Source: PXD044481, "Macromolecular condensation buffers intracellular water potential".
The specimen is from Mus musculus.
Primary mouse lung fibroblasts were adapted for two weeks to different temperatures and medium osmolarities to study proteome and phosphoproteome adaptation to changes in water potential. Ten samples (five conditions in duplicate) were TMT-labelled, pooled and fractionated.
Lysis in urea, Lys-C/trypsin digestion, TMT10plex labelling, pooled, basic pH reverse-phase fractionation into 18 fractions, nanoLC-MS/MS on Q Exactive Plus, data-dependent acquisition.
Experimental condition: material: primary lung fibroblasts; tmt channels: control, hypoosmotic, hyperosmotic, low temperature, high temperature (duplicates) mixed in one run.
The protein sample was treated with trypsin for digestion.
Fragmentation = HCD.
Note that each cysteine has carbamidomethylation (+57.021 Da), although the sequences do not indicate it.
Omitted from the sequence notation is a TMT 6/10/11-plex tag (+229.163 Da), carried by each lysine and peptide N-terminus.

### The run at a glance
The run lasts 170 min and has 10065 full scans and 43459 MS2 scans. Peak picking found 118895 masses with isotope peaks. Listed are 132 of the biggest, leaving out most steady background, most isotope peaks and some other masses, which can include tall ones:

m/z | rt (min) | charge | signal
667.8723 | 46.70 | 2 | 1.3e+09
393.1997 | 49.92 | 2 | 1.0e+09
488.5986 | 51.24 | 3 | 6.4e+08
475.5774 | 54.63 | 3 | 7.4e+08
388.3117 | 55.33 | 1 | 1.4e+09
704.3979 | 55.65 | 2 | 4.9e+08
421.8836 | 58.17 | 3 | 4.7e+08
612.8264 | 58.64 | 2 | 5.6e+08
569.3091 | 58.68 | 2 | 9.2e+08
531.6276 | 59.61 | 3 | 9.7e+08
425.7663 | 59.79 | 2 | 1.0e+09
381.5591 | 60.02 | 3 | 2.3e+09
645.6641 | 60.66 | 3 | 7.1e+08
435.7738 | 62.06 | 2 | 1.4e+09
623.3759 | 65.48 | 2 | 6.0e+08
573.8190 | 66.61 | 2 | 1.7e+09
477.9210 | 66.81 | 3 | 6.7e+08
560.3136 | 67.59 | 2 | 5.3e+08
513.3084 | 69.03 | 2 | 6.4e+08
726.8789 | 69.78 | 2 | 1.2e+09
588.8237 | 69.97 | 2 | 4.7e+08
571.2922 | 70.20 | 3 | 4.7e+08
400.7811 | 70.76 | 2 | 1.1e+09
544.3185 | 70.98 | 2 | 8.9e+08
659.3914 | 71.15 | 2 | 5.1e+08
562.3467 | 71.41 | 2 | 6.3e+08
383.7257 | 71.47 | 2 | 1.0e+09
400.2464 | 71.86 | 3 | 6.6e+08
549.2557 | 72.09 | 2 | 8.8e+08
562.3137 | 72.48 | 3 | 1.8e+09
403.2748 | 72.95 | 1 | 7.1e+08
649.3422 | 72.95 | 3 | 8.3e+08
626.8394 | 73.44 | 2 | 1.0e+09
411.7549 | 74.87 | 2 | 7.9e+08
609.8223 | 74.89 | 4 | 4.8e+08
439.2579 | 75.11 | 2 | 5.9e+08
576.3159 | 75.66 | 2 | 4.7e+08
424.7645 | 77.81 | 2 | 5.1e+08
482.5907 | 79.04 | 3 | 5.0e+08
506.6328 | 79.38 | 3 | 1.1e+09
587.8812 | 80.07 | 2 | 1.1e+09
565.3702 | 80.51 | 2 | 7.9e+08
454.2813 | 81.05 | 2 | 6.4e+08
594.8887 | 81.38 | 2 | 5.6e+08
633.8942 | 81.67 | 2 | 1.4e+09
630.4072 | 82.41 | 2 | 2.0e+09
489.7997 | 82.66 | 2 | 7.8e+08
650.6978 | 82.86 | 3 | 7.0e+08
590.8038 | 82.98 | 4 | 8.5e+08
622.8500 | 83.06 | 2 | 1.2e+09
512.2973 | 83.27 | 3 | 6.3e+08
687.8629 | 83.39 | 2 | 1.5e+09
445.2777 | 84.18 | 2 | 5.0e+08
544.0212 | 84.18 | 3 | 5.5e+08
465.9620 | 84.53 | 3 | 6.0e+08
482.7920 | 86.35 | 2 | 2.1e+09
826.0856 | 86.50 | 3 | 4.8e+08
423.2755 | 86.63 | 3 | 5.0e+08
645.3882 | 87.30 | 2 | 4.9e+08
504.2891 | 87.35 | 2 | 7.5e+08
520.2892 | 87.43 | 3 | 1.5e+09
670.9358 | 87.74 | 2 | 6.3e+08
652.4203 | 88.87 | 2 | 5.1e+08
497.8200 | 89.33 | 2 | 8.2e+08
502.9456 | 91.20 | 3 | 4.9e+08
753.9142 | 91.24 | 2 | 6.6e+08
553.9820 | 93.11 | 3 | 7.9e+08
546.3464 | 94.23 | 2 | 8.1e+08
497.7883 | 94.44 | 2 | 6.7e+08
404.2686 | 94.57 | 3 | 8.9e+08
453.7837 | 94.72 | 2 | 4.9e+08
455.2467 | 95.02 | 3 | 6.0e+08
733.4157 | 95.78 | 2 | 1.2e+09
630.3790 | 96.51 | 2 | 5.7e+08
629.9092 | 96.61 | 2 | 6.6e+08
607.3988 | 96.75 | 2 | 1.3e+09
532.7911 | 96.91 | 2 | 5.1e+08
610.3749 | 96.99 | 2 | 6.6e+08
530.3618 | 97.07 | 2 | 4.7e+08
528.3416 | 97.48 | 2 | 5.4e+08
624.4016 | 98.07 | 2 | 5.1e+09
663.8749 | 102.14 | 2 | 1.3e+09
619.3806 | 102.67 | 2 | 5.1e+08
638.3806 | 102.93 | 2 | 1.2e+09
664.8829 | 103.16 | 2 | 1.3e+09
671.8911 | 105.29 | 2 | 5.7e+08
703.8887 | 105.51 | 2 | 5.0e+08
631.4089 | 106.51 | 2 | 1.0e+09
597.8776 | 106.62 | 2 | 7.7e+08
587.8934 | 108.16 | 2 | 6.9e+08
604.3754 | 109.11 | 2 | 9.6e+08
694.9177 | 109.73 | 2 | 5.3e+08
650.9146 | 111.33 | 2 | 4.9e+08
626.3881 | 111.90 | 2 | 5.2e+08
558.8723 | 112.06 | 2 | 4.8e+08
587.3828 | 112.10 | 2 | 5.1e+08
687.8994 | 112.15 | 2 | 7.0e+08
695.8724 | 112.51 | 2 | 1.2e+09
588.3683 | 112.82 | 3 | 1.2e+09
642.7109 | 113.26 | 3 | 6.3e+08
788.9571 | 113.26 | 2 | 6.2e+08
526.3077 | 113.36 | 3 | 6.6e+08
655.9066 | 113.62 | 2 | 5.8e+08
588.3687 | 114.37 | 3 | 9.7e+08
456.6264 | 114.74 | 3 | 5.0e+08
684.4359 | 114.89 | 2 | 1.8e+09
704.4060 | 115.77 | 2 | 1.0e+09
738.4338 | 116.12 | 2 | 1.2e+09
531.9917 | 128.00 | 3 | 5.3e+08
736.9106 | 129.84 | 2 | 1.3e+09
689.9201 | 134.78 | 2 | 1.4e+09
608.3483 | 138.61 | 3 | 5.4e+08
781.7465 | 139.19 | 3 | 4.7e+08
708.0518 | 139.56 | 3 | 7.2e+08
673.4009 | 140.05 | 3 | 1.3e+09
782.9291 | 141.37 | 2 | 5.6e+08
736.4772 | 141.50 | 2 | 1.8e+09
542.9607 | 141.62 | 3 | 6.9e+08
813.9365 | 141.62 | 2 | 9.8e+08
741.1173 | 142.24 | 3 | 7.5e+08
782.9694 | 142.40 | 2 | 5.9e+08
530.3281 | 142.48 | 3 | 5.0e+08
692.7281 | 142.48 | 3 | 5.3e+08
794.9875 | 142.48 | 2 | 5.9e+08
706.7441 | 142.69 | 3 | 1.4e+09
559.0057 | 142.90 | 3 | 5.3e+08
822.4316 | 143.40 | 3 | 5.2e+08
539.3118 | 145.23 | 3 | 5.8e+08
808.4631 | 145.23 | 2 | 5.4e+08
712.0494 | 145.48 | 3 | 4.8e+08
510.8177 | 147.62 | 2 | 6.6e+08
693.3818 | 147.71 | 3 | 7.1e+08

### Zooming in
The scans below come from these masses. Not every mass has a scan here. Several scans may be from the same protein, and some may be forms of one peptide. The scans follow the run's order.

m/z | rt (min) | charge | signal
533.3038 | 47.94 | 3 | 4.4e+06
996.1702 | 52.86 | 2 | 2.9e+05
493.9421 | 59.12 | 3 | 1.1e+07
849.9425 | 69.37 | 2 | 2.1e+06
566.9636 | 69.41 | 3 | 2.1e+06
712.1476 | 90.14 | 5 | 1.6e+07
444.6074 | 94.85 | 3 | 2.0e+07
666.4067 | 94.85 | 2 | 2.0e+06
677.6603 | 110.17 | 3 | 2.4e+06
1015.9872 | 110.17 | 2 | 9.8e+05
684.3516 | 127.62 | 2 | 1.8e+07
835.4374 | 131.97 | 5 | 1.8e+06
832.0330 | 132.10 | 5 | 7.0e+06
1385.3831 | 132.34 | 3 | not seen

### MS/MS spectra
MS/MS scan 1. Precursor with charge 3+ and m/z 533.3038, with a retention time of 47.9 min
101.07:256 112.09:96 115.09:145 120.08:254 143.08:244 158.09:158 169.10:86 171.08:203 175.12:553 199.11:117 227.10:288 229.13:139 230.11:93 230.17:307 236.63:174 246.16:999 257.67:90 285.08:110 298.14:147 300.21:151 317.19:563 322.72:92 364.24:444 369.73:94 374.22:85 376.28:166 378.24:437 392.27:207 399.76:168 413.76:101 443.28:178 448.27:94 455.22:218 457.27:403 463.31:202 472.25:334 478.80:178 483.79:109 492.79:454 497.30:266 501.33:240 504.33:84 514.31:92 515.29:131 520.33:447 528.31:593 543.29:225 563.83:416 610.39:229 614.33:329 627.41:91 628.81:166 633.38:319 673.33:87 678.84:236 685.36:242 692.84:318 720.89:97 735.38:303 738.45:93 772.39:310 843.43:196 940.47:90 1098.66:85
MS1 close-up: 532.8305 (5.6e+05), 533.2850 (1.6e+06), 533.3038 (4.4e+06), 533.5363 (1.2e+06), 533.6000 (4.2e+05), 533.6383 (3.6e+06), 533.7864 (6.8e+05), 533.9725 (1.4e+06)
Peak assignments:
175.12  y1 +R
246.16  y2 +A
472.25  y4 +PE
236.63  y4(2+)
543.29  y5 +A
614.33  y6 +A
685.36  y7 +A
772.39  y8 +S
843.43  y9 +A
257.67  b3(2+) +RAG
627.41  b4 +L
378.24  b5(2+) +Q
413.76  b6(2+) +A
457.27  b7(2+) +S
492.79  b8(2+) +A
528.31  b9(2+) +A
563.83  b10(2+) +A
158.09  y1-NH3
229.13  y2-NH3
455.22  y4-NH3
497.30  b3-NH3
610.39  b4-NH3
738.45  b5-NH3
369.73  b5-NH3(2+)
448.27  b7-H2O(2+)
483.79  b8-H2O(2+)
115.09  internal AA-CO
143.08  internal AA
169.10  internal AP
199.11  internal PE-CO
227.10  internal PE
230.11  internal ASA
298.14  internal APE
101.07  imm. Q
112.09  imm. R-NH3
230.17  cleaved tag
Interpretation: RAGLQASAAAPEAR
How sure: secure, 99%

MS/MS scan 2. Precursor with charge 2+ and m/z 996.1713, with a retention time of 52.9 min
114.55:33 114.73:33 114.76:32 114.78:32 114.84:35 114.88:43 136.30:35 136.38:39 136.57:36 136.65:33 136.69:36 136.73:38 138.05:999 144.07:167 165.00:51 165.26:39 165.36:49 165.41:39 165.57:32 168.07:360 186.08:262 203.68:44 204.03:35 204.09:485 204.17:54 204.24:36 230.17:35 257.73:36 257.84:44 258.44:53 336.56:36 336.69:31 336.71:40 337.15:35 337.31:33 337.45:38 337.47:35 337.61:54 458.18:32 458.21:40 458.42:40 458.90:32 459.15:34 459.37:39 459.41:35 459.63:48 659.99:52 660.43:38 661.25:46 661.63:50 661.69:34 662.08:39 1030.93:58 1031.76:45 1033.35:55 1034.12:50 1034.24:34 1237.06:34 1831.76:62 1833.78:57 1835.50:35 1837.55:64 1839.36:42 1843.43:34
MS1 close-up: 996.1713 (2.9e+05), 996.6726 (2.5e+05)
Peak assignments: no ion series assigned
Interpretation: no peptide assigned

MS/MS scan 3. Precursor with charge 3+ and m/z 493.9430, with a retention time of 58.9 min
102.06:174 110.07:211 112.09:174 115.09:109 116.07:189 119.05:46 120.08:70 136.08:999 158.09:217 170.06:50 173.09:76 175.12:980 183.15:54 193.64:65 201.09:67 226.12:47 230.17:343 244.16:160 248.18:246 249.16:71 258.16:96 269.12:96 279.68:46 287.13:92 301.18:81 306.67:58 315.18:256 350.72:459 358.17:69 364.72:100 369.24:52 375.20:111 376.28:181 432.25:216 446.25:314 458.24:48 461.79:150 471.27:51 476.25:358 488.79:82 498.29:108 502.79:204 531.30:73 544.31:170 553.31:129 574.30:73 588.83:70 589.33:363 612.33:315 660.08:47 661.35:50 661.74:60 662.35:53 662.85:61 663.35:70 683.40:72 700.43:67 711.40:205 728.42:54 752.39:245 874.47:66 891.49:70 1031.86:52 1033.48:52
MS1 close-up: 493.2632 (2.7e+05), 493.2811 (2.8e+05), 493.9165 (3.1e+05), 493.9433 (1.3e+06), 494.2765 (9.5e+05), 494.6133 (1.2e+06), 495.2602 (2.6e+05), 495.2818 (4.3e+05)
Peak assignments:
175.12  y1 +R
375.20  y3 +AE
476.25  y4 +T
589.33  y5 +L
752.39  y6 +Y
193.64  b1(2+) +R
258.16  b2(2+) +E
315.18  b3(2+) +N
728.42  b4 +V
364.72  b4(2+)
891.49  b5 +Y
446.25  b5(2+)
502.79  b6(2+) +L
553.31  b7(2+) +T
588.83  b8(2+) +A
158.09  y1-NH3
287.13  y2-NH3
358.17  y3-NH3
498.29  b2-NH3
612.33  b3-NH3
306.67  b3-NH3(2+)
711.40  b4-NH3
874.47  b5-NH3
544.31  b7-H2O(2+)
700.43  a4
173.09  internal TA
201.09  internal AE
102.06  imm. E
112.09  imm. R-NH3
136.08  imm. Y
230.17  cleaved tag
Interpretation: RENVYLTAER
How sure: secure, 99%

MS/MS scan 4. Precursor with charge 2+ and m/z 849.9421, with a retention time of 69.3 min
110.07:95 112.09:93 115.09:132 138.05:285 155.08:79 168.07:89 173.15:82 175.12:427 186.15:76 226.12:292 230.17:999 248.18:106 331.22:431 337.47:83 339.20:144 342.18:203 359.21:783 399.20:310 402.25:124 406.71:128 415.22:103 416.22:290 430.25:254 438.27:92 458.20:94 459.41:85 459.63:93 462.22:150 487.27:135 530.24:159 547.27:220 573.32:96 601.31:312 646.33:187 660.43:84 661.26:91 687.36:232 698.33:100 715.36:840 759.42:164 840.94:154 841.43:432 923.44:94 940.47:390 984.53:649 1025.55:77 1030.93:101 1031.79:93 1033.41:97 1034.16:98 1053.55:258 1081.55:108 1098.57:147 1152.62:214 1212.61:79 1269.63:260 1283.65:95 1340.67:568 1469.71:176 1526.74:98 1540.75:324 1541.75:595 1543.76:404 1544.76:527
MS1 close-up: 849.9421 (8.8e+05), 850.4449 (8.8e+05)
Peak assignments:
175.12  y1 +R
416.22  y4 +GPS
547.27  y5 +M
646.33  y6 +V
759.42  y7 +I
984.53  y9 +PQ
1098.57  y10 +N
1212.61  y11 +N
1269.63  y12 +G
359.21  b1 +E
430.25  b2 +A
487.27  b3 +G
601.31  b4 +N
715.36  b5 +N
940.47  b7 +PQ
1053.55  b8 +I
1152.62  b9 +V
1283.65  b10 +M
1340.67  b11 +G
342.18  y3-NH3
399.20  y4-NH3
530.24  y5-NH3
1081.55  y10-NH3
698.33  b5-NH3
923.44  b7-NH3
331.22  a1
402.25  a2
573.32  a4
687.36  a5
1025.55  a8
840.94  prec-H2O(2+)
841.43  prec-NH3(2+)
155.08  internal GP
226.12  internal PQ
339.20  internal PQI
438.27  internal PQIV
112.09  imm. R-NH3
230.17  cleaved tag
Interpretation: EAGNNPQIVMGPSR
How sure: secure, 99%

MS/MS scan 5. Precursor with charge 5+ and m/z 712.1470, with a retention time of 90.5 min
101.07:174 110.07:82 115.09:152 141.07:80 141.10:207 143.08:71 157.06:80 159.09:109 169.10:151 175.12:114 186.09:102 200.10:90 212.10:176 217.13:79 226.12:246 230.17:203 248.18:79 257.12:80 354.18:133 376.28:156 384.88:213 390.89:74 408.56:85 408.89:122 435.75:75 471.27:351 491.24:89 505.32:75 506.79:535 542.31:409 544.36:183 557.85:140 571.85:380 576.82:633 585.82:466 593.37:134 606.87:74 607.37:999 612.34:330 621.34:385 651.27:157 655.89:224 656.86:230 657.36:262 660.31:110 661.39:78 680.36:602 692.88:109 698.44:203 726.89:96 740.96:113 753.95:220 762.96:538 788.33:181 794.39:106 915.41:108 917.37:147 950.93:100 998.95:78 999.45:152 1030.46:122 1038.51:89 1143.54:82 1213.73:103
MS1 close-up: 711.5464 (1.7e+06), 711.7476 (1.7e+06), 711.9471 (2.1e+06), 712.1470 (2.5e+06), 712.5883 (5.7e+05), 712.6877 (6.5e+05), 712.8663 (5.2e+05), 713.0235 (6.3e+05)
Peak assignments:
175.12  y1 +R
491.24  y4 +GVC
651.27  y5 +C
788.33  y6 +H
917.37  y7 +E
1030.46  y8 +L
1143.54  y9 +L
998.95  y19(2+)
435.75  b7(2+)
471.27  b8(2+) +A
506.79  b9(2+) +A
542.31  b10(2+) +A
585.82  b11(2+) +S
621.34  b12(2+) +A
656.86  b13(2+) +A
576.82  b11-H2O(2+)
612.34  b12-H2O(2+)
726.89  b15-H2O(2+)
186.09  internal AGG
226.12  internal PAG
101.07  imm. Q
110.07  imm. H
230.17  cleaved tag
657.36  b13(2+) isotope
999.45  y19(2+) isotope
Interpretation: RPAASSAAAASAAASSPAGGGGEAQELLEHCGVCR selected as M+3
How sure: probable, 85%
Could also be: another sequence or form (outside chance, 15%)

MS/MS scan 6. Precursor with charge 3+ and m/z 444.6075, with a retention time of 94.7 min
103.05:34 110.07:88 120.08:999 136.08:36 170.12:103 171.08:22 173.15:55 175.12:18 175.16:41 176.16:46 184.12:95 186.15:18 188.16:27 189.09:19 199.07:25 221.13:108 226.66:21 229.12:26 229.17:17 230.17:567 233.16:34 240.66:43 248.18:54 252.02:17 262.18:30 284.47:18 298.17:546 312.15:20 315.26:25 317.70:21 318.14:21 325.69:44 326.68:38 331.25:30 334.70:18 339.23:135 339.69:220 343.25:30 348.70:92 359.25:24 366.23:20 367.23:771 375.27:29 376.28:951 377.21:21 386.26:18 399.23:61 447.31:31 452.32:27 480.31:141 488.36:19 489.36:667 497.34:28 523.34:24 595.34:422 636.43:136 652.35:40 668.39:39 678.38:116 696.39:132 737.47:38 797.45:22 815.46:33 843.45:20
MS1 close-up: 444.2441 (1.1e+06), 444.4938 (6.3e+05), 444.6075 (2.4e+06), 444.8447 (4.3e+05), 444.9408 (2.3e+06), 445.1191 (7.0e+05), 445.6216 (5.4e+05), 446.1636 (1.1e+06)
Peak assignments:
376.28  y1 +K
489.36  y2 +L
636.43  y3 +F
737.47  y4 +T
367.23  b1 +H
184.12  b1(2+)
480.31  b2 +L
240.66  b2(2+)
595.34  b3 +D
298.17  b3(2+)
696.39  b4 +T
348.70  b4(2+)
843.45  b5 +F
359.25  y1-NH3
678.38  b4-H2O
339.69  b4-H2O(2+)
339.23  a1
452.32  a2
668.39  a4
815.46  a5
229.12  internal LD
110.07  imm. H
120.08  imm. F
230.17  cleaved tag
Interpretation: HLDTFLK
How sure: secure, 99%

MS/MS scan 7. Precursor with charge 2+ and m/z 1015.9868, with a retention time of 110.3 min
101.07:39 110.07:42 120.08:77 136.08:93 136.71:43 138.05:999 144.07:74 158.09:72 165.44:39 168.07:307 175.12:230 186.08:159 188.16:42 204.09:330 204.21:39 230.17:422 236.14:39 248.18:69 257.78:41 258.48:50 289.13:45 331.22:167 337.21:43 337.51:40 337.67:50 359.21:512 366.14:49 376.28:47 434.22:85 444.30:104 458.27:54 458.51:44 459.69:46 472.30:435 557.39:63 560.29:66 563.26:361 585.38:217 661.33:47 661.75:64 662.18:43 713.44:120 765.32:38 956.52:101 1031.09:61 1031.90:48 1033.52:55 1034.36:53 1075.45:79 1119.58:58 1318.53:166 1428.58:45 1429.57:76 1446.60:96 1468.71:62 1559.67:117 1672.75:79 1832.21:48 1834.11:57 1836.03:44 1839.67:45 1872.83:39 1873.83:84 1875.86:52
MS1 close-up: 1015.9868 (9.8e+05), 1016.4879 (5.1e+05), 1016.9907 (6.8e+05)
Peak assignments:
175.12  y1 +R
434.22  y3 +QM
563.26  y4 +E
765.32  y6 +SD
1075.45  y8 +YF
1318.53  y11 +GGE
1446.60  y12 +Q
1559.67  y13 +I
1672.75  y14 +L
359.21  b1 +E
472.30  b2 +L
585.38  b3 +I
713.44  b4 +Q
956.52  b7 +GGE
1119.58  b8 +Y
1468.71  b11 +FSD
158.09  y1-NH3
289.13  y2-NH3
1428.58  y12-H2O
1429.57  y12-NH3
331.22  a1
444.30  a2
557.39  a3
101.07  imm. Q
120.08  imm. F
136.08  imm. Y
230.17  cleaved tag
Interpretation: ELIQGGEYFSDEQMR
How sure: secure, 99%

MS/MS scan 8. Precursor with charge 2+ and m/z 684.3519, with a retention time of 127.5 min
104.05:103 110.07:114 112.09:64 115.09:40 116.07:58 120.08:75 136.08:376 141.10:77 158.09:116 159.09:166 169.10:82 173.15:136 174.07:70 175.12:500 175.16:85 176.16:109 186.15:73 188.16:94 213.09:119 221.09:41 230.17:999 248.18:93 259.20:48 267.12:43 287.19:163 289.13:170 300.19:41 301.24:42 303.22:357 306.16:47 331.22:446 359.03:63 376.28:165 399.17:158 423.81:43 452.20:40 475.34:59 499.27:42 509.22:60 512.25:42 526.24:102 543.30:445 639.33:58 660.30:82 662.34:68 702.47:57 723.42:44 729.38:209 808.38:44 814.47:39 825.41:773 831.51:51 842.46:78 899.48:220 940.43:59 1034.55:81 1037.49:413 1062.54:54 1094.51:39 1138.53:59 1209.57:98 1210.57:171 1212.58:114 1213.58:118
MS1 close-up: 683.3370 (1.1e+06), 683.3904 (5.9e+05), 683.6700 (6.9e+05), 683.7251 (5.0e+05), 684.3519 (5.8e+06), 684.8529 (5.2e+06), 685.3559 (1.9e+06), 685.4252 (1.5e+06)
Peak assignments:
175.12  y1 +R
306.16  y2 +M
526.24  y4 +GY
639.33  y5 +L
825.41  y6 +W
940.43  y7 +D
1037.49  y8 +P
331.22  b1 +T
543.30  b3 +PD
729.38  b4 +W
842.46  b5 +L
899.48  b6 +G
1062.54  b7 +Y
158.09  y1-NH3
289.13  y2-NH3
452.20  y3-NH3
509.22  y4-NH3
808.38  y6-NH3
303.22  a1
814.47  a5
1034.55  a7
213.09  internal PD
221.09  internal GY
399.17  internal PDW
512.25  internal PDWL
104.05  imm. M
112.09  imm. R-NH3
136.08  imm. Y
159.09  imm. W
230.17  cleaved tag
Interpretation: TPDWLGYMR
How sure: secure, 99%

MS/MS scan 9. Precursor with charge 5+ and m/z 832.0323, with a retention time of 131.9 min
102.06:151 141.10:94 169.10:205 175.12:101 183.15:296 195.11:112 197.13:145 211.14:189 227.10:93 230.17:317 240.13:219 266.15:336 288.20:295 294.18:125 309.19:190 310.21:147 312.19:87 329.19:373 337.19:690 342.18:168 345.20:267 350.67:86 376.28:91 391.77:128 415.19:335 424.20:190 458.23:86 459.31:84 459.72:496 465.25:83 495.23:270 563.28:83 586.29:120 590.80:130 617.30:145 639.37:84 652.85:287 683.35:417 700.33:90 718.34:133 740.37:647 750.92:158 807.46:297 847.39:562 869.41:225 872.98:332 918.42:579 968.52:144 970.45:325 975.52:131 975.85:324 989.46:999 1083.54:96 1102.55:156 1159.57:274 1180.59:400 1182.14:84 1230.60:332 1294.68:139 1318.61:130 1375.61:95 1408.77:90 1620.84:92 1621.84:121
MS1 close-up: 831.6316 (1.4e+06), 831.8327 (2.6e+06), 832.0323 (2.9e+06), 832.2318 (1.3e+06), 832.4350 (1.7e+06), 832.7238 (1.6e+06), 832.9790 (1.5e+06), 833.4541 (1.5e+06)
Peak assignments:
175.12  y1 +R
329.19  y3 +GP
458.23  y4 +E
586.29  y6 +GA
683.35  y7 +P
342.18  y7(2+)
740.37  y8 +G
869.41  y9 +E
970.45  y10 +T
1083.54  y11 +L
1180.59  y12 +P
590.80  y12(2+)
1620.84  y16
1294.68  y23(2+)
975.52  y27(3+)
617.30  b3 +EEE
718.34  b4 +T
847.39  b5 +E
918.42  b6 +A
989.46  b7 +A
1102.55  b8 +I
1159.57  b9 +G
1230.60  b10 +A
700.33  b4-H2O
141.10  internal AP-CO
169.10  internal AP
183.15  internal PL-CO
195.11  internal PP
197.13  internal PV
211.14  internal PL
227.10  internal PE
240.13  internal PAA
266.15  internal APP
294.18  internal PLT-H2O
310.21  internal PVL
312.19  internal PLT
337.19  internal APPA
459.31  internal TK
563.28  internal PPAAPE
102.06  imm. E
230.17  cleaved tag
975.85  y27(3+) isotope
1621.84  y16 isotope
Interpretation: EEETEAAIGAPPAAPEGPETKPVLMPLTEGPGAEGPR selected as M+2
How sure: secure, 99%

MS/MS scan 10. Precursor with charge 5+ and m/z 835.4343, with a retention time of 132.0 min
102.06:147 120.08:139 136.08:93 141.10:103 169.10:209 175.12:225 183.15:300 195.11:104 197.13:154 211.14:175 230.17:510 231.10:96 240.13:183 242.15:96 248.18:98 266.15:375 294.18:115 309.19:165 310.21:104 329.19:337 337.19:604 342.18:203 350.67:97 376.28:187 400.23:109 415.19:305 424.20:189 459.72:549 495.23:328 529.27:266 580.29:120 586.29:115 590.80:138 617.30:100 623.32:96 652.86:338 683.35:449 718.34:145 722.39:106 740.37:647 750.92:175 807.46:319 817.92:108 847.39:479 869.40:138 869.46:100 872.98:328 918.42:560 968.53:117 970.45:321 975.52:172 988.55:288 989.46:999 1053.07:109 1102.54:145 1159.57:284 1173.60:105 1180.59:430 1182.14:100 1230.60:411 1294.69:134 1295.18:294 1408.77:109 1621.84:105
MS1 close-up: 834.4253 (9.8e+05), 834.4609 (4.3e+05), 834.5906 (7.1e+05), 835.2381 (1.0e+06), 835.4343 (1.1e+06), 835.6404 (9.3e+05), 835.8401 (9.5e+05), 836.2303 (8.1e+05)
Peak assignments:
175.12  y1 +R
329.19  y3 +GP
529.27  y5 +AE
586.29  y6 +G
683.35  y7 +P
342.18  y7(2+)
740.37  y8 +G
869.40  y9 +E
970.45  y10 +T
1180.59  y12 +PL
590.80  y12(2+)
617.30  b3 +EEE
718.34  b4 +T
847.39  b5 +E
918.42  b6 +A
989.46  b7 +A
1102.54  b8 +I
1159.57  b9 +G
1230.60  b10 +A
988.55  y17-H2O(2+)
141.10  internal AP-CO
169.10  internal AP
183.15  internal PL-CO
195.11  internal PP
197.13  internal PV
211.14  internal PL
231.10  internal ET
240.13  internal PAA
242.15  internal AIG
266.15  internal APP
310.21  internal PVL
337.19  internal APPA
102.06  imm. E
230.17  cleaved tag
Interpretation: EEETEAAIGAPPAAPEGPETKPVLM[+15.9949]PLTEGPGAEGPR selected as M+3
How sure: outside chance, 30%
Could also be: EEETEAAIGAP[+15.9949]PAAPEGPETKPVLMPLTEGPGAEGPR selected as M+3 (outside chance, 20%); EEETEAAIGAPP[+15.9949]AAPEGPETKPVLMPLTEGPGAEGPR selected as M+3 (outside chance, 20%); EEETEAAIGAPPAAPEGPETKP[+15.9949]VLMPLTEGPGAEGPR selected as M+3 (outside chance, 5%); another sequence or form (outside chance, 25%)
The fragments leave the site open.

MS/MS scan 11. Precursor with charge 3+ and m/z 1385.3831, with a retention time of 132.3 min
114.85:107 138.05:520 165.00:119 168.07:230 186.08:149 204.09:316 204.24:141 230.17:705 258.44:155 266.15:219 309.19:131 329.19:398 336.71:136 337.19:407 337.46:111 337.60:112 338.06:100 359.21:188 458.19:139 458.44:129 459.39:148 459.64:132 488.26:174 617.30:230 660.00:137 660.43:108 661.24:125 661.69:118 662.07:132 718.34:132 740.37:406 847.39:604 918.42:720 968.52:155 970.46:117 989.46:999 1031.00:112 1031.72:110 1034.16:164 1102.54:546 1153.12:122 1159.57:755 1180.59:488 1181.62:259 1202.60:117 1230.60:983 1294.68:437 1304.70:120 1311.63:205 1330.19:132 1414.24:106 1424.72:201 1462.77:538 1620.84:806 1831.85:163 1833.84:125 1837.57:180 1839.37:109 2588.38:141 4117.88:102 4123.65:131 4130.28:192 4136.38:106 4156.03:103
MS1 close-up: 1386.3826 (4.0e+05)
Peak assignments:
329.19  y3 +GPR
740.37  y8
970.46  y10 +TE
1180.59  y12 +PL
1311.63  y13 +M
1620.84  y16 +PVL
1153.12  y20(2+)
1294.68  y23(2+) +PEG
1330.19  y24(2+) +A
1414.24  y26(2+) +PA
1462.77  y27(2+) +P
359.21  b1 +E
488.26  b2 +E
617.30  b3 +E
718.34  b4 +T
847.39  b5 +E
918.42  b6 +A
989.46  b7 +A
1102.54  b8 +I
1159.57  b9 +G
1230.60  b10 +A
1424.72  b12 +PP
1202.60  a10
266.15  internal APP
337.19  internal APPA
230.17  cleaved tag
Interpretation: EEETEAAIGAPPAAPEGPETKPVLMPLTEGPGAEGPR
How sure: secure, 99%

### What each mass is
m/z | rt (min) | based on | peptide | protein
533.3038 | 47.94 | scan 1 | RAGLQASAAAPEAR | Ampd2
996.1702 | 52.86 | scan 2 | not assigned | -
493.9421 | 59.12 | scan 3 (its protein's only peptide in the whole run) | RENVYLTAER | Rdh10 (rests on one peptide)
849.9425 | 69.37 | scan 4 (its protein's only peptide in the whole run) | EAGNNPQIVMGPSR | Prrg3 (rests on one peptide)
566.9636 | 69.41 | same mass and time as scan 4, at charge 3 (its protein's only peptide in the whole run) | EAGNNPQIVMGPSR | Prrg3 (rests on one peptide)
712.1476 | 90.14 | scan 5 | RPAASSAAAASAAASSPAGGGGEAQELLEHCGVCR selected as M+3 | Trim28
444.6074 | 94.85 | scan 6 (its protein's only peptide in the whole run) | HLDTFLK | Tpmt (rests on one peptide)
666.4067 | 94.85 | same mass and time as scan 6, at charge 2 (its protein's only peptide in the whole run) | HLDTFLK | Tpmt (rests on one peptide)
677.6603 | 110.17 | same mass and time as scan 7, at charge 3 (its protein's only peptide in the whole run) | ELIQGGEYFSDEQMR | Ccdc97 (rests on one peptide)
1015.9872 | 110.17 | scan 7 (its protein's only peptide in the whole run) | ELIQGGEYFSDEQMR | Ccdc97 (rests on one peptide)
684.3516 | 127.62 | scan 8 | TPDWLGYMR | Pacs2 (or a close relative)
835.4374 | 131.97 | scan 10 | EEETEAAIGAPPAAPEGPETKPVLM[+15.9949]PLTEGPGAEGPR selected as M+3 (only a guess) | Trim28, if the peptide is right
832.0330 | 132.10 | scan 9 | EEETEAAIGAPPAAPEGPETKPVLMPLTEGPGAEGPR selected as M+2 | Trim28
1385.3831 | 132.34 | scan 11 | EEETEAAIGAPPAAPEGPETKPVLMPLTEGPGAEGPR | Trim28

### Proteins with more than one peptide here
- Scans 5, 9 and 11: 2 peptides of Transcription intermediary factor 1-beta (Trim28, Q62318). These scans cover residues 36-70 and 555-591 of its 834 residues. Scan 10 may belong here too.